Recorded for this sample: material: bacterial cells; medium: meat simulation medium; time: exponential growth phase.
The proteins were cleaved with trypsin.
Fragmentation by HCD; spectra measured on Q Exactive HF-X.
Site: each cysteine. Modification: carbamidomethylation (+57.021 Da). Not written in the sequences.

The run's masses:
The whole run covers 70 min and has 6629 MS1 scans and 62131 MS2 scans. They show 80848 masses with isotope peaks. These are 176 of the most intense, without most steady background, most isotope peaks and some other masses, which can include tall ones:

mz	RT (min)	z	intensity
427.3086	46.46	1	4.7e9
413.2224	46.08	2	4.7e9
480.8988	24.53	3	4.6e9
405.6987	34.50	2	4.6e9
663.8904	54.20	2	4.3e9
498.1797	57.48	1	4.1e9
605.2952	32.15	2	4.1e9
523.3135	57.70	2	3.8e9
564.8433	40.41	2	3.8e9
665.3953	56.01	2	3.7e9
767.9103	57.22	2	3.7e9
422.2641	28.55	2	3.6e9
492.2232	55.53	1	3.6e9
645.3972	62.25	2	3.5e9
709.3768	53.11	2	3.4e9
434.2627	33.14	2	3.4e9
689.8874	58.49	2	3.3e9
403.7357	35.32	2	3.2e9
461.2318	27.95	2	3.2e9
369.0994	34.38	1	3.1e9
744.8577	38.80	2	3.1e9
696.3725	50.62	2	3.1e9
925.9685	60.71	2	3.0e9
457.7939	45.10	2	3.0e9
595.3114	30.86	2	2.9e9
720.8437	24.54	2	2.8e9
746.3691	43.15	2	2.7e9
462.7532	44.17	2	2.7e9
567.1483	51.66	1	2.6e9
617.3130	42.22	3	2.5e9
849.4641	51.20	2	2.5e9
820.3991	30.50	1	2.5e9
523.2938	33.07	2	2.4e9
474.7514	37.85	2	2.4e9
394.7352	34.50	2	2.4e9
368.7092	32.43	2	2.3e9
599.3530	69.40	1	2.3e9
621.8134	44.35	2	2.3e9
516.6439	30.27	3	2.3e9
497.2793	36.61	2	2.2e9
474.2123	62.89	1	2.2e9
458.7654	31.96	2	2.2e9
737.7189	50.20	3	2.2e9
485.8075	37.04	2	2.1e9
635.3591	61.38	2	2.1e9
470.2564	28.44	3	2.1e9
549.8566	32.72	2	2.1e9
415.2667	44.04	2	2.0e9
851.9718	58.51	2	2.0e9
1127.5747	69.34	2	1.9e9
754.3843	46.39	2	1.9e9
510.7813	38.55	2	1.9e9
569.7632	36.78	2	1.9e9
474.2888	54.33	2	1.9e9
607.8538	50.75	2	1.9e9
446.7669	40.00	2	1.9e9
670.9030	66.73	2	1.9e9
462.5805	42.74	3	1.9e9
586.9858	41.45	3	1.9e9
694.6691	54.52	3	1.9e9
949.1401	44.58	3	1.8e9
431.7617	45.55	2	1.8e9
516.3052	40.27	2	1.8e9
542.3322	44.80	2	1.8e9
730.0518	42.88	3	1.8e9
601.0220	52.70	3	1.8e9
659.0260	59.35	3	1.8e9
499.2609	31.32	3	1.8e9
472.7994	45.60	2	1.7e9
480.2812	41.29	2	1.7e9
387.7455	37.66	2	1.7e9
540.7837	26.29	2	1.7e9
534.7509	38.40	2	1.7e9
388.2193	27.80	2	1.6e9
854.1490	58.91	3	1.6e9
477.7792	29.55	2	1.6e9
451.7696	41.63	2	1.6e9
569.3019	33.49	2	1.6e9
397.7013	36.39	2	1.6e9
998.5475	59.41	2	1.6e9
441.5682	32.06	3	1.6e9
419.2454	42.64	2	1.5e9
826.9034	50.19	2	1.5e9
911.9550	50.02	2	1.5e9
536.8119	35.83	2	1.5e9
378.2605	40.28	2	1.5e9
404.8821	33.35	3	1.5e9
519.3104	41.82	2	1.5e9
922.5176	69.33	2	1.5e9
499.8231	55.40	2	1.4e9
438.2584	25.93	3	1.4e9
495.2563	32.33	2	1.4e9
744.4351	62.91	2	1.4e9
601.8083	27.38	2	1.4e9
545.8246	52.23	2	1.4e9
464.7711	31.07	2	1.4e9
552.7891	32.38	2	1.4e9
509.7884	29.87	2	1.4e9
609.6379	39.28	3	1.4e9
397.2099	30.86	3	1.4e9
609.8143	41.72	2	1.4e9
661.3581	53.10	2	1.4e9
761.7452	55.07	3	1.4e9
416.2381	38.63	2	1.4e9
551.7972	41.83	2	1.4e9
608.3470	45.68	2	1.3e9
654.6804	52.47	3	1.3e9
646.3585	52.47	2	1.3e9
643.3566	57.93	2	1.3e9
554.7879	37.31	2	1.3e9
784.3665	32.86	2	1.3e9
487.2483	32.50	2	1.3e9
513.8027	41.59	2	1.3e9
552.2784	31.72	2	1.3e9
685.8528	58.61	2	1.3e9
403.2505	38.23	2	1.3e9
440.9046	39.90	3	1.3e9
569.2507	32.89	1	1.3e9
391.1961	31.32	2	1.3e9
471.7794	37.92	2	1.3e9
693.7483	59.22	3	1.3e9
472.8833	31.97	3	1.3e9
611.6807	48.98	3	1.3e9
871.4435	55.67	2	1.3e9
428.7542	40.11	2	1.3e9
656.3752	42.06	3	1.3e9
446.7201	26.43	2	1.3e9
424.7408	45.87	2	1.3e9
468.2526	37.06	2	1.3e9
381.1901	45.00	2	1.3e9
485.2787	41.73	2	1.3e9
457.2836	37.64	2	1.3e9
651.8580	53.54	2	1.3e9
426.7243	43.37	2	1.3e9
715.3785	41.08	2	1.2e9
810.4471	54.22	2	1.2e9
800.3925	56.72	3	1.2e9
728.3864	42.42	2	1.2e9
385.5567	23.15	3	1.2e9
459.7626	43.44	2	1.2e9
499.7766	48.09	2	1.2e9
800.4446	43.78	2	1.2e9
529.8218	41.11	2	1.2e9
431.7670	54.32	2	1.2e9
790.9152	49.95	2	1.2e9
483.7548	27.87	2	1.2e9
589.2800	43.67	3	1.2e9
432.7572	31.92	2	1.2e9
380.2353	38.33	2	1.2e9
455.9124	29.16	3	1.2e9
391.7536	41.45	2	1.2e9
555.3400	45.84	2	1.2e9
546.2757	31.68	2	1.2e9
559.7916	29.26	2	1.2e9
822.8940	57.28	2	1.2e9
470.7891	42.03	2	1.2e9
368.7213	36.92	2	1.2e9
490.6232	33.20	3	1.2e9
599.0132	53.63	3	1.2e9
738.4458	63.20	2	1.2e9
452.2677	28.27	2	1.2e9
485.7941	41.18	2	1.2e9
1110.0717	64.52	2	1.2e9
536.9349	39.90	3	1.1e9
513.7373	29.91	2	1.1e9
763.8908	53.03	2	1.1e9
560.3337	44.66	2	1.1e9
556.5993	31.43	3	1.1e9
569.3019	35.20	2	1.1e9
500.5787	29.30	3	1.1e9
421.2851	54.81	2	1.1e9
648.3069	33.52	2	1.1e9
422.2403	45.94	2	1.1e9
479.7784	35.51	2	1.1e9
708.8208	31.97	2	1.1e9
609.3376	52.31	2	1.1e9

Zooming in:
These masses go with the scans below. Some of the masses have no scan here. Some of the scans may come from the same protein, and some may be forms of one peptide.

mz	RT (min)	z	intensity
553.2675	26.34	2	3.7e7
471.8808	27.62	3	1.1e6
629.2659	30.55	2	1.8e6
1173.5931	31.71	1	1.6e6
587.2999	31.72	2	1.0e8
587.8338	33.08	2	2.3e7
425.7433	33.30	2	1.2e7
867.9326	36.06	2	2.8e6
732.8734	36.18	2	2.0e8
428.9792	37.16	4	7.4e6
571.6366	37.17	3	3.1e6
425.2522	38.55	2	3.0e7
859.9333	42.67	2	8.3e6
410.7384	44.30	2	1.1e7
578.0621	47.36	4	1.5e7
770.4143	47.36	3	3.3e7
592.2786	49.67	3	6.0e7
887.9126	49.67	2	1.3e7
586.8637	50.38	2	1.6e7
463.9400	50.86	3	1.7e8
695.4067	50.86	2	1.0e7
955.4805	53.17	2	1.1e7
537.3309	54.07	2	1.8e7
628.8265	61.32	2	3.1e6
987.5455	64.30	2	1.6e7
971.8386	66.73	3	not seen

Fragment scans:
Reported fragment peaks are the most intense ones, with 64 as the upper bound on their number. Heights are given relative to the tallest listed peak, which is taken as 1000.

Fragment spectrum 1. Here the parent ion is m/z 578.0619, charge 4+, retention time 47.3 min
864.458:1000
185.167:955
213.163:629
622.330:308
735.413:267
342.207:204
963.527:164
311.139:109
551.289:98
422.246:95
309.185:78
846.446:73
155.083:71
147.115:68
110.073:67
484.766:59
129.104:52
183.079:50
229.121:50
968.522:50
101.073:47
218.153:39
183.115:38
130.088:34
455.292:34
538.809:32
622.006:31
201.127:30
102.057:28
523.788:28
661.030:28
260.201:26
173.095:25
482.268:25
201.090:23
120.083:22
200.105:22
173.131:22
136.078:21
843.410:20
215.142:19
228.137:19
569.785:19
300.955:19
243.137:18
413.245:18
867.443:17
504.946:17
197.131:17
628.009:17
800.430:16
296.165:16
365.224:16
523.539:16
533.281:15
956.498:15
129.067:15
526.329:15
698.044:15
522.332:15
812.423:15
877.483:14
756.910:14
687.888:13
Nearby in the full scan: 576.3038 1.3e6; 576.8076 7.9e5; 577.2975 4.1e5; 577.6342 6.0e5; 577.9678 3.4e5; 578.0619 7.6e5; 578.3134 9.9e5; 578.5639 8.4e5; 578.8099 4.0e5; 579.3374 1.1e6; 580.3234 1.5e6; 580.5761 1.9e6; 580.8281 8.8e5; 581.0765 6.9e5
Peak labels: 147.115 -> y1 +K; 260.201 -> y2 +L; 522.332 -> y4 +YV; 800.430 -> y6 +YD; 968.522 -> y8 +PA; 484.766 -> y8 2+; 687.888 -> y12 2+; 877.483 -> y15 2+ +IEH; 628.009 -> y16 3+ +Q; 661.030 -> y17 3+ +V; 201.090 -> b2 +EA; 129.104 -> y1-H2O; 130.088 -> y1-NH3; 812.423 -> y14-NH3 2+; 183.079 -> b2-H2O; 311.139 -> b3-H2O; 102.057 -> a1; 173.095 -> a2; 101.073 -> immonium Q; 110.073 -> immonium H; 136.078 -> immonium Y
Proposed sequence: EAQVQIEHGLVHPAYDYVLK [90%]
Protein: Glycine--tRNA ligase alpha subunit (glyQ, A0AAW9JWU7)

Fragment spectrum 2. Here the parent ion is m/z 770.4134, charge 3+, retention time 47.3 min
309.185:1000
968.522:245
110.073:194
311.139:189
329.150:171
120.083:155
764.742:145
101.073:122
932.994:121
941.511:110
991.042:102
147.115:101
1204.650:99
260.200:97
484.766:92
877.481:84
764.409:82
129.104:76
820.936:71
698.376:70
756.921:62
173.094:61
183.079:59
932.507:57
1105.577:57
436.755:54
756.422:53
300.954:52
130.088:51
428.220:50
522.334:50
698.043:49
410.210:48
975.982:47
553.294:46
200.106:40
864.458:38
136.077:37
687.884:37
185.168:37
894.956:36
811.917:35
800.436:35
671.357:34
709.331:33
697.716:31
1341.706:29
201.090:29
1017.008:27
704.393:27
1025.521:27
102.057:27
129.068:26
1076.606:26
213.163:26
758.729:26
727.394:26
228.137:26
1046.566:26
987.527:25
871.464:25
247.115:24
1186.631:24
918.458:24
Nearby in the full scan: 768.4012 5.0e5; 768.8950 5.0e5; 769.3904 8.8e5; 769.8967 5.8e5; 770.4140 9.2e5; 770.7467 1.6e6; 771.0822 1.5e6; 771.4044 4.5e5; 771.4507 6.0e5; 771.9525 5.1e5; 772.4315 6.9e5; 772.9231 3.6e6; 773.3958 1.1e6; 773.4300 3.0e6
The same neutral mass as scan 1, in a different charge state and at about the same time. Shared peaks include that scan's y1, y2, y4, y6, y8, y8 2+, y12 2+ and y15 2+.
Peak labels: 147.115 -> y1 +K; 260.200 -> y2 +L; 522.334 -> y4 +YV; 800.436 -> y6 +YD; 871.464 -> y7 +A; 968.522 -> y8 +P; 484.766 -> y8 2+; 687.884 -> y12 2+; 756.422 -> y13 2+ +H; 820.936 -> y14 2+ +E; 877.481 -> y15 2+ +I; 941.511 -> y16 2+ +Q; 991.042 -> y17 2+ +V; 727.394 -> y19 3+ +AQ; 201.090 -> b2 +EA; 329.150 -> b3 +Q; 428.220 -> b4 +V; 1105.577 -> b10; 553.294 -> b10 2+; 1204.650 -> b11 +V; 1341.706 -> b12 +H; 671.357 -> b12 2+; 975.982 -> b17 2+; 1025.521 -> b18 2+ +V; 129.104 -> y1-H2O; 130.088 -> y1-NH3; 932.507 -> y16-H2O 2+; 932.994 -> y16-NH3 2+; 1046.566 -> y18-NH3 2+; 183.079 -> b2-H2O; 311.139 -> b3-H2O; 410.210 -> b4-H2O; 1186.631 -> b11-H2O; 1017.008 -> b18-NH3 2+; 102.057 -> a1; 173.094 -> a2; 764.409 -> p-H2O 3+; 764.742 -> p-NH3 3+; 185.168 -> LV-CO internal; 200.106 -> AQ internal; 213.163 -> LV internal; 228.137 -> QV internal; 709.331 -> PAYDYV internal; 101.073 -> immonium Q; 110.073 -> immonium H; 136.077 -> immonium Y; 756.921 -> y13 2+ iso1
Proposed sequence: EAQVQIEHGLVHPAYDYVLK [99%]
Protein: Glycine--tRNA ligase alpha subunit (glyQ, A0AAW9JWU7)

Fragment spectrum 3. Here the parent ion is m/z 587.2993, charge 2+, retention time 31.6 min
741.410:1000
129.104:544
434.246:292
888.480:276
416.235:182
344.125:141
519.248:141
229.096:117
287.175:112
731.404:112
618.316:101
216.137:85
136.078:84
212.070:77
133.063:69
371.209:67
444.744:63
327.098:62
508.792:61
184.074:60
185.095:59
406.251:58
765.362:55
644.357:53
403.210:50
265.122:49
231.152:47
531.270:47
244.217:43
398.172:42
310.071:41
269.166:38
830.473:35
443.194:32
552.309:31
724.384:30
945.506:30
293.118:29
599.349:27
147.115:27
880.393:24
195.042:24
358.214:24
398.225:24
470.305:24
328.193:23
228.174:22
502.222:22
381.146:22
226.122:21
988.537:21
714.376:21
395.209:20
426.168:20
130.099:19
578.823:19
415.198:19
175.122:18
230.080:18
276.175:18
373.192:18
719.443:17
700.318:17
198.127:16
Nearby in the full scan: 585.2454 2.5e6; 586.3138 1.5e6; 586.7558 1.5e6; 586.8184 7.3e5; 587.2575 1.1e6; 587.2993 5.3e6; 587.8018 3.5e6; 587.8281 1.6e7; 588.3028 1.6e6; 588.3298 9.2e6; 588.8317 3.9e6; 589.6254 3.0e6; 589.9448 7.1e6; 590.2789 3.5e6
Peak labels: 133.063 -> y1 +N; 519.248 -> y4 +KEE; 618.316 -> y5 +V; 731.404 -> y6 +L; 830.473 -> y7 +V; 945.506 -> y8 +D; 229.096 -> b2 +NN; 344.125 -> b3 +D; 443.194 -> b4 +V; 502.222 -> y4-NH3; 714.376 -> y6-NH3; 212.070 -> b2-NH3; 327.098 -> b3-NH3; 426.168 -> b4-NH3; 415.198 -> a4
Proposed sequence: NNDVLVKEEN [99%]
Protein: Glycine--tRNA ligase alpha subunit (glyQ, A0AAW9JWU7)

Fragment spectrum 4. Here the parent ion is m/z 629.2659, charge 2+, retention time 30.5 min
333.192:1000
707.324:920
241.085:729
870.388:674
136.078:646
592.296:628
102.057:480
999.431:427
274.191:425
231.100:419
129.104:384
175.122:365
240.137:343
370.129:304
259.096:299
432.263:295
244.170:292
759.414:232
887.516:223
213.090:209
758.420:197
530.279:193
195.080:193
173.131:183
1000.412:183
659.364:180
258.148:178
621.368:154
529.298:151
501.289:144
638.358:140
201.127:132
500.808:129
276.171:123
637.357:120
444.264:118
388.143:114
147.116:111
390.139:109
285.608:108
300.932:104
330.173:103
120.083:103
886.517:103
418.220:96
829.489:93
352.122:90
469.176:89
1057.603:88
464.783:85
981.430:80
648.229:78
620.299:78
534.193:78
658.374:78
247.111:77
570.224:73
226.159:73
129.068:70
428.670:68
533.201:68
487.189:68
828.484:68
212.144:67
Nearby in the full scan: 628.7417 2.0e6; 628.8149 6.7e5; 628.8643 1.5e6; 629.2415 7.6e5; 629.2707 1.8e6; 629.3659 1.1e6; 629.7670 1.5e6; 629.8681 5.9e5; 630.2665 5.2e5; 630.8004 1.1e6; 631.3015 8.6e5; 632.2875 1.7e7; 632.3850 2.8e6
Peak labels: 175.122 -> y1 +R; 276.171 -> y2 +T; 333.192 -> y3 +G; 432.263 -> y4 +V; 592.296 -> y5 +C; 707.324 -> y6 +D; 870.388 -> y7 +Y; 999.431 -> y8 +E; 259.096 -> b2 +EE; 388.143 -> b3 +E; 981.430 -> y8-H2O; 241.085 -> b2-H2O; 370.129 -> b3-H2O; 648.229 -> b5-H2O; 102.057 -> a1; 231.100 -> a2; 240.137 -> VGT-H2O internal; 258.148 -> VGT internal; 136.078 -> immonium Y
Proposed sequence: EEEYDCVGTR [99%]
Protein: Glycosyltransferase family 2 protein (RAK27_08990, A0AAW9JZ54)
Probably co-isolated: TVEVAVKGPGSGR, charge 2, m/z 628.86; its peaks: 201.127 -> b2; 330.173 -> b3; 530.279 -> y6; 658.374 -> y7; 828.484 -> y9

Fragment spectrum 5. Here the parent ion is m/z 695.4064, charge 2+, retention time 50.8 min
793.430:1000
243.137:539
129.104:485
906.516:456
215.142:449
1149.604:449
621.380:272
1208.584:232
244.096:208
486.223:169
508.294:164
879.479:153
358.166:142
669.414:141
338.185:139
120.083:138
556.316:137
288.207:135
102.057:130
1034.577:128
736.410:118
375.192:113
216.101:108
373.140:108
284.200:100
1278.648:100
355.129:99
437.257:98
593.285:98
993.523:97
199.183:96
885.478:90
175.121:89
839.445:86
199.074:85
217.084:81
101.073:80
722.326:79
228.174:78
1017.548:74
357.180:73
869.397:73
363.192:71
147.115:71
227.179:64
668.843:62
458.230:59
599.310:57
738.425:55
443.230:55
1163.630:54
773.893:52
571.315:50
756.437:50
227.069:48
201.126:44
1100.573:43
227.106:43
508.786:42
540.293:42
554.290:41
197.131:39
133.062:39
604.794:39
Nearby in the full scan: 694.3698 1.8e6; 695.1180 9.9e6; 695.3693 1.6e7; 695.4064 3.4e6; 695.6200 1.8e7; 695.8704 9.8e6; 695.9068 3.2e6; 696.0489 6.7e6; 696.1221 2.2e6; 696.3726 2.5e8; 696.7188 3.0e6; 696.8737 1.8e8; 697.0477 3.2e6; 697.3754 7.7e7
Peak labels: 175.121 -> y1 +R; 288.207 -> y2 +I; 540.293 -> y4 +HD; 879.479 -> y7 +PLE; 993.523 -> y8 +N; 1163.630 -> y10 +GI; 227.179 -> b2 +LL; 284.200 -> b3 +G; 199.183 -> a2; 102.057 -> immonium E
Proposed sequence: LLGINPLEHDIR [90%]
Protein: Glycine--tRNA ligase alpha subunit (glyQ, A0AAW9JWU7)
Probably co-isolated: IEDQLGDLAVYR, charge 2, m/z 696.37; its peaks: 243.137 -> b2; 338.185 -> y2; 358.166 -> b3; 437.257 -> y3; 486.223 -> b4; 508.294 -> y4; 599.310 -> b5; 621.380 -> y5; 736.410 -> y6; 793.430 -> y7; 906.516 -> y8; 1034.577 -> y9; 1149.604 -> y10; 1278.648 -> y11

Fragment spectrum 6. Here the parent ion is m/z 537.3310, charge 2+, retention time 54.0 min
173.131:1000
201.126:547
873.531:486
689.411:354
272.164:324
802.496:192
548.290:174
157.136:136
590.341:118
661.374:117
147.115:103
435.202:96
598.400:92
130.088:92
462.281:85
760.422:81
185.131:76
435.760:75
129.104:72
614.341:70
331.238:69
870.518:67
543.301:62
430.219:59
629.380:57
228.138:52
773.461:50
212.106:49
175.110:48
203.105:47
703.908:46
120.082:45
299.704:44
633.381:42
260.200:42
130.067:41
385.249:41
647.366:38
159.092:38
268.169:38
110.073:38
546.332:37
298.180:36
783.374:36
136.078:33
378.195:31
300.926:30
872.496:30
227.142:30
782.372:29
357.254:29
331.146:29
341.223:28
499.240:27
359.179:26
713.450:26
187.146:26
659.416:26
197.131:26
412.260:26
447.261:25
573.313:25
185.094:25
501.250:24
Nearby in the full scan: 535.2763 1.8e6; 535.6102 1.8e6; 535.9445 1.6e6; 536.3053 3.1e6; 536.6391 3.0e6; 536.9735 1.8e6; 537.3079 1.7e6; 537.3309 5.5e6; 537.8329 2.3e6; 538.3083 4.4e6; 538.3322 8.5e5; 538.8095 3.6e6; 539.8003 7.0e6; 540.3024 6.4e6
Peak labels: 147.115 -> y1 +K; 260.200 -> y2 +I; 331.238 -> y3 +A; 462.281 -> y4 +M; 590.341 -> y5 +Q; 689.411 -> y6 +V; 802.496 -> y7 +I; 873.531 -> y8 +A; 201.126 -> b2 +SL; 272.164 -> b3 +A; 385.249 -> b4 +I; 129.104 -> y1-H2O; 130.088 -> y1-NH3; 573.313 -> y5-NH3; 173.131 -> a2; 357.254 -> a4; 157.136 -> LA-CO internal; 185.131 -> LA internal; 228.138 -> VQ internal; 331.146 -> QMA internal; 341.223 -> IVQ internal; 359.179 -> VQM internal; 412.260 -> AIVQ internal; 430.219 -> VQMA internal
Proposed sequence: SLAIVQMAIK [99%]
Protein: Global transcriptional regulator CodY (codY, A0AAW9K762)

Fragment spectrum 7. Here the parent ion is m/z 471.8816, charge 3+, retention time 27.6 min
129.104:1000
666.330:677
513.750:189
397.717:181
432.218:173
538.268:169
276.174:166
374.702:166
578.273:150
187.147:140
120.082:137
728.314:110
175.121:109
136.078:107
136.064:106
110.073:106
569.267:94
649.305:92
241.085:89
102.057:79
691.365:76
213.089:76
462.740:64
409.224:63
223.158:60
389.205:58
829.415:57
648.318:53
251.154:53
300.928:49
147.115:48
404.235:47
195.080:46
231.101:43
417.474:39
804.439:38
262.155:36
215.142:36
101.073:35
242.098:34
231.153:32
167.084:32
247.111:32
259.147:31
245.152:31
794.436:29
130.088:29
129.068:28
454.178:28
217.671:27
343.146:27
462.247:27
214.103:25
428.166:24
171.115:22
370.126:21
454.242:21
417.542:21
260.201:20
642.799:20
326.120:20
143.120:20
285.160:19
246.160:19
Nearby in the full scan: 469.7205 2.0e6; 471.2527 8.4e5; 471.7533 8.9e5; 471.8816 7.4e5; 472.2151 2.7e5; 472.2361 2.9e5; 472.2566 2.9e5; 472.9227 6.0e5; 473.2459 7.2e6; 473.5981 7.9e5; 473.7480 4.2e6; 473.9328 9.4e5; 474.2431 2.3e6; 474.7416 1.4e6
Peak labels: 175.121 -> y1 +R; 245.152 -> y4 2+ +GTR; 374.702 -> y6 2+ +CV; 432.218 -> y7 2+ +D; 513.750 -> y8 2+ +Y; 578.273 -> y9 2+ +E; 642.799 -> y10 2+ +E; 569.267 -> y9-H2O 2+; 241.085 -> b2-H2O; 370.126 -> b3-H2O; 102.057 -> a1; 231.101 -> a2; 136.078 -> immonium Y
Proposed sequence: EEEYDCVGTRR [99%]
Protein: Glycosyltransferase family 2 protein (RAK27_08990, A0AAW9JZ54)

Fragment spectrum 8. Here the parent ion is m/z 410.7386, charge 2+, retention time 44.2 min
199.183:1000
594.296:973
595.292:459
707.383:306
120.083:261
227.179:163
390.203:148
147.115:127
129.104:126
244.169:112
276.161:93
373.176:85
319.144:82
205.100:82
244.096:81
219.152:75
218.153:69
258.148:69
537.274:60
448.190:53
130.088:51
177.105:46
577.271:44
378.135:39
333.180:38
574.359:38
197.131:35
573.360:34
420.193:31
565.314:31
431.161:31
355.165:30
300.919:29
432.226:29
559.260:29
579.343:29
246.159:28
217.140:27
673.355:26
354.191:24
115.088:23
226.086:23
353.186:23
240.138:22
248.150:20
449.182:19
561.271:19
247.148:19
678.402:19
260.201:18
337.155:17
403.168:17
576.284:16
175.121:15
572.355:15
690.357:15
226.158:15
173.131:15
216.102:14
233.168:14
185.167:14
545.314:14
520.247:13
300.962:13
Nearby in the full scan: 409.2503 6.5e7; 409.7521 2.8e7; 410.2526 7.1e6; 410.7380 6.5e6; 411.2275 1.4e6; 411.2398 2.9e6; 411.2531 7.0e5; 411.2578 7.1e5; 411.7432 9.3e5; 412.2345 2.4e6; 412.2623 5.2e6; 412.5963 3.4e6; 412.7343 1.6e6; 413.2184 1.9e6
Peak labels: 147.115 -> y1 +K; 276.161 -> y2 +E; 390.203 -> y3 +N; 537.274 -> y4 +F; 594.296 -> y5 +G; 707.383 -> y6 +L; 354.191 -> y6 2+; 227.179 -> b2 +LL; 545.314 -> b5 +GFN; 129.104 -> y1-H2O; 130.088 -> y1-NH3; 258.148 -> y2-H2O; 373.176 -> y3-NH3; 520.247 -> y4-NH3; 576.284 -> y5-H2O; 577.271 -> y5-NH3; 690.357 -> y6-NH3; 199.183 -> a2; 177.105 -> GF-CO internal; 205.100 -> GF internal; 216.102 -> NE-CO internal; 226.086 -> NE-H2O internal; 244.096 -> NE internal; 319.144 -> GFN internal; 432.226 -> LGFN internal; 448.190 -> GFNE internal; 120.083 -> immonium F
Proposed sequence: LLGFNEK [99%]
Protein: Global transcriptional regulator CodY (codY, A0AAW9K762)

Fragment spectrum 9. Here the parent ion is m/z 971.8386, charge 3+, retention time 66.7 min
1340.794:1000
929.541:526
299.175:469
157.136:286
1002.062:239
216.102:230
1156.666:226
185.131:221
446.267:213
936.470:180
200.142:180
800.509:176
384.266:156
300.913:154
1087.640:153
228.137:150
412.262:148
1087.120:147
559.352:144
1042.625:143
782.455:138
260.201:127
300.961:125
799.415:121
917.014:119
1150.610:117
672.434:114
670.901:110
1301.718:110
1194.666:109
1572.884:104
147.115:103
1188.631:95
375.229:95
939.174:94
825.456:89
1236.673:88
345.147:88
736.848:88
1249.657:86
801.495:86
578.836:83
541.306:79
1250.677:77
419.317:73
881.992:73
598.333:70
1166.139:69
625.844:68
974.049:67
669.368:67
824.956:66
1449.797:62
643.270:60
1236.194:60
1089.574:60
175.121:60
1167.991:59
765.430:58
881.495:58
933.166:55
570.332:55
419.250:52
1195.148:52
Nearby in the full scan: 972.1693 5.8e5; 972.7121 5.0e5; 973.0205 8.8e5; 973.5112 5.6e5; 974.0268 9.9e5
Peak labels: none made
Proposed sequence: unassigned

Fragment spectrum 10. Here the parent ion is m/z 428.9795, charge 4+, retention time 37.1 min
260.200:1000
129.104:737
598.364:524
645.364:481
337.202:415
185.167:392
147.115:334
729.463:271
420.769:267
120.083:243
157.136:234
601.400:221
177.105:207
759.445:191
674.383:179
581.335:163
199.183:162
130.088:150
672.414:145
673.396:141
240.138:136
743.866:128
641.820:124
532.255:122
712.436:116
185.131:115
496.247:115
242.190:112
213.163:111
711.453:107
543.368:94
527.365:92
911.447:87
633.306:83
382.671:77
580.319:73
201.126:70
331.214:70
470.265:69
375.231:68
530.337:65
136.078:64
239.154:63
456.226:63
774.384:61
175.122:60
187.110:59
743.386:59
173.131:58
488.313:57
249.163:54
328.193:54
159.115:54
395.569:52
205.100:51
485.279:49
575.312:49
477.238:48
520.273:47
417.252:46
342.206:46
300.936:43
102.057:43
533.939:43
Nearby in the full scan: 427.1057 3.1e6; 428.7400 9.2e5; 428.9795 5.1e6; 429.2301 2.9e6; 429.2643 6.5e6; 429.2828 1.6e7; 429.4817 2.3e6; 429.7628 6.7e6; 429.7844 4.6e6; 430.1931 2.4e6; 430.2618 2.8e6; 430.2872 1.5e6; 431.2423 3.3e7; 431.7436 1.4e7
Peak labels: 175.122 -> y1 +R; 532.255 -> y4 +NNE; 774.384 -> y6 +EI; 911.447 -> y7 +H; 456.226 -> y7 2+; 520.273 -> y8 2+ +K; 641.820 -> y10 2+ +NE; 477.238 -> y11 3+ +F; 743.866 -> y12 2+ +G; 496.247 -> y12 3+; 533.939 -> y13 3+ +L; 470.265 -> b8 2+; 633.306 -> y10-NH3 2+; 199.183 -> a2; 102.057 -> immonium E; 120.083 -> immonium F
Proposed sequence: LLGFNEKHEINNER [90%]
Protein: Global transcriptional regulator CodY (codY, A0AAW9K762)
Probably co-isolated: KQLIDLK, charge 2, m/z 429.28; its peaks: 147.115 -> y1; 260.200 -> y2; 375.231 -> y3; 488.313 -> y4; 598.364 -> b5; 601.400 -> y5; 711.453 -> b6; 729.463 -> y6

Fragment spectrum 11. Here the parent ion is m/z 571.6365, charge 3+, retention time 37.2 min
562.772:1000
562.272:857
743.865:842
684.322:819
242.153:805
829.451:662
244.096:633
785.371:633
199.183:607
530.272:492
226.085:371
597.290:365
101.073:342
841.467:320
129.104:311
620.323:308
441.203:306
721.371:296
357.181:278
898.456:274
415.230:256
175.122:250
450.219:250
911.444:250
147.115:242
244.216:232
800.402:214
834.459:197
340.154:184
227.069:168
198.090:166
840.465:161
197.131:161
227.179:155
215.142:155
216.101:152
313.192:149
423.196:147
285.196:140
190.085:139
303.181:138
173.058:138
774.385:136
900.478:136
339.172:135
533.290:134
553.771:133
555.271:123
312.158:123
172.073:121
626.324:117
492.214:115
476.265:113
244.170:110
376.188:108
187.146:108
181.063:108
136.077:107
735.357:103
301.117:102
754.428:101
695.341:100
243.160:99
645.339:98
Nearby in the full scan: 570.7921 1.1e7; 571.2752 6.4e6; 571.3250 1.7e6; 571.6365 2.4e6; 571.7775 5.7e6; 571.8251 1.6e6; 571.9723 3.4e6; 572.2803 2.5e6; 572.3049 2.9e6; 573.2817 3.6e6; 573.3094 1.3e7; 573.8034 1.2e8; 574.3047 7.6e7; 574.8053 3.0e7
The same neutral mass as scan 10, at another charge and at about the same time. Shared peaks include scan 10's y1, y6, y7 and y12 2+.
Peak labels: 175.122 -> y1 +R; 645.339 -> y5; 774.385 -> y6 +E; 911.444 -> y7 +H; 743.865 -> y12 2+; 800.402 -> y13 2+ +L; 227.179 -> b2 +LL; 735.357 -> y12-NH3 2+; 199.183 -> a2
Proposed sequence: LLGFNEKHEINNER [90%]
Protein: Global transcriptional regulator CodY (codY, A0AAW9K762)
Probably co-isolated: QDLTSFM[Oxidation]QR, charge 2, m/z 571.28; its peaks: 244.096 -> b2; 303.181 -> y2; 357.181 -> b3; 450.219 -> y3; 597.290 -> y4; 684.322 -> y5; 785.371 -> y6; 898.456 -> y7

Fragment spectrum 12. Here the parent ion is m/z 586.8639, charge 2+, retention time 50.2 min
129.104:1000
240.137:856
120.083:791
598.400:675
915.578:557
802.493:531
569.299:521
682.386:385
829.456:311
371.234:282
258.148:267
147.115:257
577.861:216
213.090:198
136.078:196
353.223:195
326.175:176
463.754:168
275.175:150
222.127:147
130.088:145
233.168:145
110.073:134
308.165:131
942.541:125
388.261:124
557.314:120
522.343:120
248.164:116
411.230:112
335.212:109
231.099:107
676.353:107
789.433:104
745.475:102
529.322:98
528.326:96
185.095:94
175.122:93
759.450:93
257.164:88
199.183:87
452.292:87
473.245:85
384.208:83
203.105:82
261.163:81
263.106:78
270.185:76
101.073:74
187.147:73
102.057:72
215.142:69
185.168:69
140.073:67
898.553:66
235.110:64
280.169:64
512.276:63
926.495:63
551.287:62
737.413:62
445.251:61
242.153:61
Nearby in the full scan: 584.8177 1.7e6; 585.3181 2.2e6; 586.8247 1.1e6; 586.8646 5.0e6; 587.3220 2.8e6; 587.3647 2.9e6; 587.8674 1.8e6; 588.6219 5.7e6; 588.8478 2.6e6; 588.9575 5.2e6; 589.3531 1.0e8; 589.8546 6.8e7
Peak labels: 147.115 -> y1 +K; 275.175 -> y2 +Q; 388.261 -> y3 +L; 598.400 -> y5 +PL; 745.475 -> y6 +F; 802.493 -> y7 +G; 915.578 -> y8 +L; 522.343 -> y9 2+ +K; 258.148 -> b2 +EK; 371.234 -> b3 +L; 898.553 -> b8; 129.104 -> y1-H2O; 130.088 -> y1-NH3; 257.164 -> y2-H2O; 240.137 -> b2-H2O; 353.223 -> b3-H2O; 411.230 -> b4-NH3; 557.314 -> b5-H2O; 102.057 -> a1; 577.861 -> p-H2O 2+; 242.153 -> LQ internal; 452.292 -> PLLQ internal; 101.073 -> immonium Q; 120.083 -> immonium F
Proposed sequence: EKLGFPLLQK [99%]
Protein: Glycine--tRNA ligase alpha subunit (glyQ, A0AAW9JWU7)
Probably co-isolated: ETLFLGTYTK, charge 2, m/z 586.82; its peaks: 231.099 -> b2; 248.164 -> y2; 512.276 -> y4; 569.299 -> y5; 682.386 -> y6; 829.456 -> y7; 942.541 -> y8

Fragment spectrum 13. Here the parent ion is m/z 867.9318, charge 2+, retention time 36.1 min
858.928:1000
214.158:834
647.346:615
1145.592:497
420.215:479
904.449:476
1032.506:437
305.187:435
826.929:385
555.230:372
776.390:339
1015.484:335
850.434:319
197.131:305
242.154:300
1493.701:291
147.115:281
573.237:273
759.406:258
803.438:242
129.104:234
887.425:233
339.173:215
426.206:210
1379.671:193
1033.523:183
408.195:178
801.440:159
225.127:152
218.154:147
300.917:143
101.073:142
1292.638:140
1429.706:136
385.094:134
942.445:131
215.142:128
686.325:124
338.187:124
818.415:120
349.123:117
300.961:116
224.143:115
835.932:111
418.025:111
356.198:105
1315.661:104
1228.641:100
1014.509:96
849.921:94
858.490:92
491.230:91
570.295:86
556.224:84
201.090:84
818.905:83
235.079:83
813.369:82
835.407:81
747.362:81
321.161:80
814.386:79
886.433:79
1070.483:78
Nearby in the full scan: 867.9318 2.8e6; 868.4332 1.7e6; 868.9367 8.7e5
Peak labels: 147.115 -> y1 +K; 218.154 -> y2 +A; 305.187 -> y3 +S; 420.215 -> y4 +D; 647.346 -> y7 +GGI; 776.390 -> y8 +E; 904.449 -> y9 +Q; 1032.506 -> y10 +Q; 1145.592 -> y11 +L; 1292.638 -> y12 +M[Oxidation]; 1379.671 -> y13 +S; 1493.701 -> y14 +N; 747.362 -> y14 2+; 242.154 -> b2 +QI; 356.198 -> b3 +N; 1315.661 -> b12; 129.104 -> y1-H2O; 886.433 -> y9-H2O; 887.425 -> y9-NH3; 1014.509 -> y10-H2O; 1015.484 -> y10-NH3; 1228.641 -> y12-CH4SO; 1429.706 -> y14-CH4SO; 224.143 -> b2-H2O; 225.127 -> b2-NH3; 338.187 -> b3-H2O; 339.173 -> b3-NH3; 426.206 -> b4-NH3; 573.237 -> b5-NH3; 686.325 -> b6-NH3; 814.386 -> b7-NH3; 942.445 -> b8-NH3; 101.073 -> a1; 214.158 -> a2; 835.932 -> p-CH4SO 2+; 858.928 -> p-H2O 2+; 235.079 -> SM[Oxidation] internal; 349.123 -> NSM[Oxidation] internal
Proposed sequence: QINSM[Oxidation]LQQEGGIDSAK [99%]
Protein: Global transcriptional regulator CodY (codY, A0AAW9K762)

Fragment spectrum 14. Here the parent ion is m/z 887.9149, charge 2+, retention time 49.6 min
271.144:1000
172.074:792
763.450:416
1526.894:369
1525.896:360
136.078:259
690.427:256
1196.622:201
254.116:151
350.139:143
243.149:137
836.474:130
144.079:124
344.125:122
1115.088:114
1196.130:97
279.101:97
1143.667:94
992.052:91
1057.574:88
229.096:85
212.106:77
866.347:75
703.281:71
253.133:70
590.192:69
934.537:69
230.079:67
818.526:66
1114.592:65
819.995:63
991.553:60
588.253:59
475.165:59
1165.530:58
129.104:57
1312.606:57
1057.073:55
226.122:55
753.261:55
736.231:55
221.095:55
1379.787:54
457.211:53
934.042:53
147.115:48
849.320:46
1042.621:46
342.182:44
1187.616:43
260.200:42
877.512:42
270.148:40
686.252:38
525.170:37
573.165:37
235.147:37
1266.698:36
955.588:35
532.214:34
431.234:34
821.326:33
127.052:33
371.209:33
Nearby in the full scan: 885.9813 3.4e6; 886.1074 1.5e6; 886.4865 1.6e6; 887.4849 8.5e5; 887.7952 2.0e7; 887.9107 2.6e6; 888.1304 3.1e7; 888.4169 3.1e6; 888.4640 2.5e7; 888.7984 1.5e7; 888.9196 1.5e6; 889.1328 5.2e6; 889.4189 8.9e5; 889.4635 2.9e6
Peak labels: 147.115 -> y1 +K; 371.209 -> y3 +HS; 1165.530 -> y9; 1312.606 -> y10 +F; 221.095 -> b2 +YG; 350.139 -> b3 +E; 129.104 -> y1-H2O; 136.078 -> immonium Y
Proposed sequence: YGEIFFEPEYEHSK [90%]
Protein: Glycine--tRNA ligase alpha subunit (glyQ, A0AAW9JWU7)
Probably co-isolated: NGVYDMDNNIPATITSHKPGYLIK, charge 3, m/z 887.79; its peaks: 172.074 -> b2; 260.200 -> y2; 271.144 -> b3; 690.427 -> y6; 818.526 -> y7; 955.588 -> y8; 1042.621 -> y9; 1143.667 -> y10; 1525.896 -> y14

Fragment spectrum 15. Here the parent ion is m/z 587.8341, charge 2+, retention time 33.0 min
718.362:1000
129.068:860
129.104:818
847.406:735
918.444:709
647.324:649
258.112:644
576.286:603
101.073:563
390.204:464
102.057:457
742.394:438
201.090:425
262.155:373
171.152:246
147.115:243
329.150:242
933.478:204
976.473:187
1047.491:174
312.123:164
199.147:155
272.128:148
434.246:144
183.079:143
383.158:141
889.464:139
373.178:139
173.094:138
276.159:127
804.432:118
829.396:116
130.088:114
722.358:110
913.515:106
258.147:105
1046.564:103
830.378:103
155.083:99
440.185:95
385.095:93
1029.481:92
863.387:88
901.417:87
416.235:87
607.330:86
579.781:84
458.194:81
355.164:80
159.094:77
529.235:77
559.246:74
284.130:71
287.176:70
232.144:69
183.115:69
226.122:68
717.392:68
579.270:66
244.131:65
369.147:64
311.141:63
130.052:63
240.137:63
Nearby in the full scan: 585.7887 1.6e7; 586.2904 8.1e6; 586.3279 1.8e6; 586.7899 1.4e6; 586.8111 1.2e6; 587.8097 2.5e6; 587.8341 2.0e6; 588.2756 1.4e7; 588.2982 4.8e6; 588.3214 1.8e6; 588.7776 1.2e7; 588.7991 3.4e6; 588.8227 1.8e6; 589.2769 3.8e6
Peak labels: 262.155 -> y2 +SR; 717.392 -> y7; 804.432 -> y8 +S; 933.478 -> y9 +E; 1046.564 -> y10 +L; 258.147 -> b5 2+; 913.515 -> b9; 102.057 -> immonium E
Proposed sequence: KLESGGIIDSR [90%]
Protein: Global transcriptional regulator CodY (codY, A0AAW9K762)
Probably co-isolated: GAEAEAAWNEK, charge 2, m/z 588.28; its peaks: 129.068 -> b2; 147.115 -> y1; 258.112 -> b3; 276.159 -> y2; 329.150 -> b4; 390.204 -> y3; 458.194 -> b5; 529.235 -> b6; 576.286 -> y4; 647.324 -> y5; 718.362 -> y6; 847.406 -> y7; 918.444 -> y8; 1047.491 -> y9

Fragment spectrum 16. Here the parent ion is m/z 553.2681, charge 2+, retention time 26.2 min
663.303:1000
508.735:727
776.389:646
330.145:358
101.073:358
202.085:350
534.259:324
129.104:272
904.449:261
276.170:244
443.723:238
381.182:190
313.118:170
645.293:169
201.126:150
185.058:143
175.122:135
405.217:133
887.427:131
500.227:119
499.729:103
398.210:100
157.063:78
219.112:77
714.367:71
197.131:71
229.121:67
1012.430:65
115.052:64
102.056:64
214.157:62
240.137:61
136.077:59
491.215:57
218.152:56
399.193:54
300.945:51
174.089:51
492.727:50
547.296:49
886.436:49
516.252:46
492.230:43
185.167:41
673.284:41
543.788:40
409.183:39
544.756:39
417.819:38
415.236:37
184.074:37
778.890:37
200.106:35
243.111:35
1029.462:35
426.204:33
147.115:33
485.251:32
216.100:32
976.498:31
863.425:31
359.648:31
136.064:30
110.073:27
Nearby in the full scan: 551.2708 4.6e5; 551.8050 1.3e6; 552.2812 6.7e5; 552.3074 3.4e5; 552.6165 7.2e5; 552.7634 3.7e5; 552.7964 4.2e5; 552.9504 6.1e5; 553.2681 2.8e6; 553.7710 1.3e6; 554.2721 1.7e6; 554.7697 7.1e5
Peak labels: 175.122 -> y1 +R; 276.170 -> y2 +T; 405.217 -> y3 +E; 534.259 -> y4 +E; 663.303 -> y5 +E; 776.389 -> y6 +I; 904.449 -> y7 +Q; 202.085 -> b2 +SN; 330.145 -> b3 +Q; 516.252 -> y4-H2O; 645.293 -> y5-H2O; 886.436 -> y7-H2O; 887.427 -> y7-NH3; 443.723 -> y7-H2O 2+; 184.074 -> b2-H2O; 185.058 -> b2-NH3; 313.118 -> b3-NH3; 426.204 -> b4-NH3; 174.089 -> a2; 544.756 -> p-NH3 2+; 243.111 -> NQ internal; 101.073 -> immonium Q; 102.056 -> immonium E
Proposed sequence: SNQIEEETR [99%]
Protein: Global transcriptional regulator CodY (codY, A0AAW9K762)

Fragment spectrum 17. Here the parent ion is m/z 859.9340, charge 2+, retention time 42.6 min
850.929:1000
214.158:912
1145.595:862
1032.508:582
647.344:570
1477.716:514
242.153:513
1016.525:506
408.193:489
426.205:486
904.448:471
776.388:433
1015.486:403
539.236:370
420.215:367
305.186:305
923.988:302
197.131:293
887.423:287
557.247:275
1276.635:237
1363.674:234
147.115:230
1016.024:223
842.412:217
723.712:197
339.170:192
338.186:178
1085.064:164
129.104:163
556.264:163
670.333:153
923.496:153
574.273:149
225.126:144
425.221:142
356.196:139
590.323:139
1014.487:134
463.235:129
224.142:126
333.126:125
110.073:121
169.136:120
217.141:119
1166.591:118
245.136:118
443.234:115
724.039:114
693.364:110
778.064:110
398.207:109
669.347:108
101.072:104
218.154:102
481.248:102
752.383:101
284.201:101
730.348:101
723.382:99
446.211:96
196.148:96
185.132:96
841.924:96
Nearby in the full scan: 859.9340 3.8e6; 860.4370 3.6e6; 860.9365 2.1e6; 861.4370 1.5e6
Relative to scan 13, this peptide measures about 16.00 Da lighter. Shared peaks include scan 13's y2, y3, y4, y7, y8, y9, y10 and y11. Moved by the same mass: that scan's y12 to 1276.635, y13 to 1363.674, y14 to 1477.716.
Peak labels: 147.115 -> y1 +K; 218.154 -> y2 +A; 305.186 -> y3 +S; 420.215 -> y4 +D; 590.323 -> y6 +GI; 647.344 -> y7 +G; 776.388 -> y8 +E; 904.448 -> y9 +Q; 1032.508 -> y10 +Q; 1145.595 -> y11 +L; 1276.635 -> y12 +M; 1363.674 -> y13 +S; 1477.716 -> y14 +N; 242.153 -> b2 +QI; 356.196 -> b3 +N; 443.234 -> b4 +S; 574.273 -> b5 +M; 129.104 -> y1-H2O; 887.423 -> y9-NH3; 1015.486 -> y10-NH3; 224.142 -> b2-H2O; 225.126 -> b2-NH3; 338.186 -> b3-H2O; 339.170 -> b3-NH3; 425.221 -> b4-H2O; 426.205 -> b4-NH3; 556.264 -> b5-H2O; 557.247 -> b5-NH3; 669.347 -> b6-H2O; 670.333 -> b6-NH3; 101.072 -> a1; 214.158 -> a2; 850.929 -> p-H2O 2+; 217.141 -> ML-CO internal; 245.136 -> ML internal; 333.126 -> NSM internal; 446.211 -> INSM internal
Proposed sequence: QINSMLQQEGGIDSAK [99%]
Protein: Global transcriptional regulator CodY (codY, A0AAW9K762)

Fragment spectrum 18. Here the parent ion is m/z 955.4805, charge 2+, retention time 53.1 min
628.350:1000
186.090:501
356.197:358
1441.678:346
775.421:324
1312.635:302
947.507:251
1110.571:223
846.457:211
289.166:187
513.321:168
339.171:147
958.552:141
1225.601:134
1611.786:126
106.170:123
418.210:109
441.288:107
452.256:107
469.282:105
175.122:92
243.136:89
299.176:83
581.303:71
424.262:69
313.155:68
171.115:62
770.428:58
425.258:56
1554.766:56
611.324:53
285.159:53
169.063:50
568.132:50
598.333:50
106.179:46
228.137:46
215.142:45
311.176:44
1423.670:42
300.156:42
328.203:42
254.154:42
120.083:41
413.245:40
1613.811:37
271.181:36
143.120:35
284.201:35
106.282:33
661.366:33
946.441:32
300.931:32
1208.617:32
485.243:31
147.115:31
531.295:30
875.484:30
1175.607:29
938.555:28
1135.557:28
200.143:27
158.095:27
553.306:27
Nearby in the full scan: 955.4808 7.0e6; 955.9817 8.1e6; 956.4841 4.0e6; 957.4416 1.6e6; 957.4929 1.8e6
Peak labels: 175.122 -> y1 +R; 289.166 -> y2 +N; 418.210 -> y3 +E; 531.295 -> y4 +I; 628.350 -> y5 +P; 775.421 -> y6 +F; 846.457 -> y7 +A; 947.507 -> y8 +T; 1110.571 -> y9 +Y; 1225.601 -> y10 +D; 1312.635 -> y11 +S; 1441.678 -> y12 +E; 1554.766 -> y13 +I; 1611.786 -> y14 +G; 186.090 -> b2 +AN; 299.176 -> b3 +I; 356.197 -> b4 +G; 469.282 -> b5 +I; 598.333 -> b6 +E; 611.324 -> y5-NH3; 1423.670 -> y12-H2O; 169.063 -> b2-NH3; 339.171 -> b4-NH3; 452.256 -> b5-NH3; 581.303 -> b6-NH3; 158.095 -> a2; 271.181 -> a3; 328.203 -> a4; 441.288 -> a5; 143.120 -> IG-CO internal; 171.115 -> IG internal; 200.143 -> NI-CO internal; 215.142 -> IE-CO internal; 228.137 -> NI internal; 243.136 -> IE internal; 284.201 -> IGI internal; 285.159 -> NIG internal; 413.245 -> IGIE internal; 120.083 -> immonium F
Proposed sequence: ANIGIESDYTAFPIENR [99%]
Protein: Global transcriptional regulator CodY (codY, A0AAW9K762)

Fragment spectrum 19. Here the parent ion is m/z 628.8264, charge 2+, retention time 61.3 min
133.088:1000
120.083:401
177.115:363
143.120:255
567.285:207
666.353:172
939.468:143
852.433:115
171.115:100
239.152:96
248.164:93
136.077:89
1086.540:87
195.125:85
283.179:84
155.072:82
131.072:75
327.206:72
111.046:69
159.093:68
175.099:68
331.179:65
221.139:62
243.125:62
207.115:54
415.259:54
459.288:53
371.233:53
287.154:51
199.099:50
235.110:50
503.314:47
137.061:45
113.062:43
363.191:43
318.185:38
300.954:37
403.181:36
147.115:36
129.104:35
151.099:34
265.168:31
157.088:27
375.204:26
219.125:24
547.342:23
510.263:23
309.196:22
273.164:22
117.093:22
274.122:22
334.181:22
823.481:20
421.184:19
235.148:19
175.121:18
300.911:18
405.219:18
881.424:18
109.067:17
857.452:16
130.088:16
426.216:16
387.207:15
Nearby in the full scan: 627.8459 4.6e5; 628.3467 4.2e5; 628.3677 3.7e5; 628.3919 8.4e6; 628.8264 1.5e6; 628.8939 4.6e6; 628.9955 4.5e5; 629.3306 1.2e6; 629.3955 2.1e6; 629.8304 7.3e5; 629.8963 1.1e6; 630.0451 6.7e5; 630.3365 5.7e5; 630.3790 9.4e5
Peak labels: 147.115 -> y1 +K; 248.164 -> y2 +T; 363.191 -> y3 +D; 510.263 -> y4 +F; 567.285 -> y5 +G; 666.353 -> y6 +V; 852.433 -> y7 +W; 939.468 -> y8 +S; 1086.540 -> y9 +F; 171.115 -> b2 +GI; 318.185 -> b3 +F; 405.219 -> b4 +S; 129.104 -> y1-H2O; 130.088 -> y1-NH3; 387.207 -> b4-H2O; 143.120 -> a2; 120.083 -> immonium F; 159.093 -> immonium W
Proposed sequence: GIFSWVGFDTK [99%]
Protein: Glycosyltransferase family 2 protein (RAK27_08990, A0AAW9JZ54)

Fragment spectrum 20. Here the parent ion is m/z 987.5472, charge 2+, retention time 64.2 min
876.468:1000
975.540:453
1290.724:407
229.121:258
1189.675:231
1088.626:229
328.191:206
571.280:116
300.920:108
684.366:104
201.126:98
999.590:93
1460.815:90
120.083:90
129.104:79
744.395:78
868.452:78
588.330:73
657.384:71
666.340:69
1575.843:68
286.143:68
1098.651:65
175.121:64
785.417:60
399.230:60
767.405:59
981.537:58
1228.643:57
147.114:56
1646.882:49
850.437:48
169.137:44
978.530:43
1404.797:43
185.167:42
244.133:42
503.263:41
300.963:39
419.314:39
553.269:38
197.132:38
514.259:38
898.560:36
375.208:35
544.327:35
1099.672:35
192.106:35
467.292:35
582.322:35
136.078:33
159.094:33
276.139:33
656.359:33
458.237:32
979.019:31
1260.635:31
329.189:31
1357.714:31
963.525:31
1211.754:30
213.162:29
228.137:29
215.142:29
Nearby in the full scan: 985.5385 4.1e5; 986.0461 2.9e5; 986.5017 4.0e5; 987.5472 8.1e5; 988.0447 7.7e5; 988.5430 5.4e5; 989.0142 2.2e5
Peak labels: 175.121 -> y1 +R; 503.263 -> y5; 876.468 -> y8 +PIY; 975.540 -> y9 +V; 1088.626 -> y10 +L; 1189.675 -> y11 +T; 1290.724 -> y12 +T; 229.121 -> b2 +DL; 328.191 -> b3 +V; 399.230 -> b4 +A; 514.259 -> b5 +D; 571.280 -> b6 +G; 684.366 -> b7 +L; 785.417 -> b8 +T; 553.269 -> b6-H2O; 767.405 -> b8-H2O; 868.452 -> b9-H2O; 981.537 -> b10-H2O; 201.126 -> a2; 978.530 -> p-H2O 2+; 169.137 -> VP-CO internal; 185.167 -> LV-CO internal; 197.132 -> VP internal; 213.162 -> LV internal; 215.142 -> LT internal; 286.143 -> VAD internal; 136.078 -> immonium Y
Proposed sequence: DLVADGLTTLVPIYAAGER [99%]
Protein: Global transcriptional regulator CodY (codY, A0AAW9K762)

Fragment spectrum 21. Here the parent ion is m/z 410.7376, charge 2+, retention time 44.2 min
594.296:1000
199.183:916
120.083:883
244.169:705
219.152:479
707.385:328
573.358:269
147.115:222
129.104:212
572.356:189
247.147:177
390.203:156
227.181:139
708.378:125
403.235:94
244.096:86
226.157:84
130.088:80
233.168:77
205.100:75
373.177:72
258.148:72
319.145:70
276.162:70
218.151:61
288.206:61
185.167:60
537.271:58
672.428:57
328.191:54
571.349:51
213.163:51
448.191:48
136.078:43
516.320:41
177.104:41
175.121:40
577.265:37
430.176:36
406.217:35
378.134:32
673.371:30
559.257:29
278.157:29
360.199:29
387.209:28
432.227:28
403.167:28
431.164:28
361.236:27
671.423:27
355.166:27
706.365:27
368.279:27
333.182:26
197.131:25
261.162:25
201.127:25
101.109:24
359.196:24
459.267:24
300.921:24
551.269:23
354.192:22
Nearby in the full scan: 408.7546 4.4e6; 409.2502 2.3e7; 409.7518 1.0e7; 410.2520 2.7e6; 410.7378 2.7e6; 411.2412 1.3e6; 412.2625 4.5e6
Same precursor as scan 8 and at about the same time. The peaks in common include that scan's b2, y1, y2, y3, y4, y5, y6 and y6 2+.
Peak labels: 147.115 -> y1 +K; 276.162 -> y2 +E; 390.203 -> y3 +N; 537.271 -> y4 +F; 594.296 -> y5 +G; 707.385 -> y6 +L; 354.192 -> y6 2+; 227.181 -> b2 +LL; 129.104 -> y1-H2O; 130.088 -> y1-NH3; 258.148 -> y2-H2O; 373.177 -> y3-NH3; 577.265 -> y5-NH3; 199.183 -> a2; 177.104 -> GF-CO internal; 205.100 -> GF internal; 244.096 -> NE internal; 319.145 -> GFN internal; 432.227 -> LGFN internal; 448.191 -> GFNE internal; 101.109 -> immonium K; 120.083 -> immonium F
Proposed sequence: LLGFNEK [98%]
Protein: Global transcriptional regulator CodY (codY, A0AAW9K762)

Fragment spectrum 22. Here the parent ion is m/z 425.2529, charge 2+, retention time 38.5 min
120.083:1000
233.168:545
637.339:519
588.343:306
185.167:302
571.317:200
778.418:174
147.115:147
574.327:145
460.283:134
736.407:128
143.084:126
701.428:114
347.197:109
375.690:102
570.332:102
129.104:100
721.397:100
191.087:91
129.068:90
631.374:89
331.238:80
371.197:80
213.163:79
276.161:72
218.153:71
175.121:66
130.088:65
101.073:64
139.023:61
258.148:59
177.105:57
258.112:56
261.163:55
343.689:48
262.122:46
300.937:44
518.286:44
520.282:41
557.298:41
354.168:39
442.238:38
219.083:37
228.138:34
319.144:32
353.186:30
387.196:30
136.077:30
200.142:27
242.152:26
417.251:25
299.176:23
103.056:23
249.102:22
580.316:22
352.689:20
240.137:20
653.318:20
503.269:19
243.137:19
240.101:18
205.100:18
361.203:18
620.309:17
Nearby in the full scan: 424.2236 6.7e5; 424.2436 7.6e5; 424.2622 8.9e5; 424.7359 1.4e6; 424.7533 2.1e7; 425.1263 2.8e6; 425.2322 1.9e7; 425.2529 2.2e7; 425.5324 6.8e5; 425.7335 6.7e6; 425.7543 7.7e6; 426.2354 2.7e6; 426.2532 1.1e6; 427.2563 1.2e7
Peak labels: 147.115 -> y1 +K; 218.153 -> y2 +A; 331.238 -> y3 +L; 460.283 -> y4 +E; 588.343 -> y5 +Q; 701.428 -> y6 +I; 261.163 -> b2 +FI; 129.104 -> y1-H2O; 130.088 -> y1-NH3; 200.142 -> y2-H2O; 570.332 -> y5-H2O; 571.317 -> y5-NH3; 233.168 -> a2; 240.101 -> QE-H2O internal; 242.152 -> IQ internal; 243.137 -> EL internal; 258.112 -> QE internal; 353.186 -> IQE-H2O internal; 371.197 -> IQE internal; 442.238 -> QELA internal; 101.073 -> immonium Q; 120.083 -> immonium F
Proposed sequence: FIQELAK at M+1 [99%]
Protein: Global transcriptional regulator CodY (codY, A0AAW9K762)

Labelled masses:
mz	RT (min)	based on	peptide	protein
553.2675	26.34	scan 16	SNQIEEETR	codY
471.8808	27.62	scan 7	EEEYDCVGTRR	Glycosyltransferase family 2 protein (A0AAW9JZ54)
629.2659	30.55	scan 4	EEEYDCVGTR	Glycosyltransferase family 2 protein (A0AAW9JZ54)
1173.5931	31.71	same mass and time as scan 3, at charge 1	NNDVLVKEEN	glyQ
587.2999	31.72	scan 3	NNDVLVKEEN	glyQ
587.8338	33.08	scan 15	KLESGGIIDSR	codY
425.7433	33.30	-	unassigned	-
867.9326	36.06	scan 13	QINSM[Oxidation]LQQEGGIDSAK	codY
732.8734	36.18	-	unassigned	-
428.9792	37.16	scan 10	LLGFNEKHEINNER	codY
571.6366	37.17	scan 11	LLGFNEKHEINNER	codY
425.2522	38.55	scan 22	FIQELAK at M+1	codY
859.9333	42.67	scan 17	QINSMLQQEGGIDSAK	codY
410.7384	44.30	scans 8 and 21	LLGFNEK	codY
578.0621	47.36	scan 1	EAQVQIEHGLVHPAYDYVLK	glyQ
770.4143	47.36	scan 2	EAQVQIEHGLVHPAYDYVLK	glyQ
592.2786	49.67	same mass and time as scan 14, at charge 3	YGEIFFEPEYEHSK	glyQ
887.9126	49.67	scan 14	YGEIFFEPEYEHSK	glyQ
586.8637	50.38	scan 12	EKLGFPLLQK	glyQ
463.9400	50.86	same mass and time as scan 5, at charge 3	LLGINPLEHDIR	glyQ
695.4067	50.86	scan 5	LLGINPLEHDIR	glyQ
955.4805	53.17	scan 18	ANIGIESDYTAFPIENR	codY
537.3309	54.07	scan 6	SLAIVQMAIK	codY
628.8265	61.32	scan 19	GIFSWVGFDTK	Glycosyltransferase family 2 protein (A0AAW9JZ54)
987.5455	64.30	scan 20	DLVADGLTTLVPIYAAGER	codY
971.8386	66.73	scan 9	unassigned	-

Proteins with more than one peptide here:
- Scans 1, 2, 3, 5, 12 and 14: 5 peptides of Glycine--tRNA ligase alpha subunit (glyQ, A0AAW9JWU7). These scans cover residues 102-113, 189-202, 223-242 and 284-303 of its 303 residues.
- Scans 4, 7 and 19: 3 peptides of Glycosyltransferase family 2 protein (RAK27_08990, A0AAW9JZ54). These scans cover residues 116-126 and 185-195 of its 315 residues.
- Scans 6, 8, 10, 11, 13, 15, 16, 17, 18, 20, 21 and 22: 9 peptides of Global transcriptional regulator CodY (codY, A0AAW9K762). These scans cover residues 10-25, 58-71, 97-132, 169-187, 233-243 and 259-265 of its 269 residues.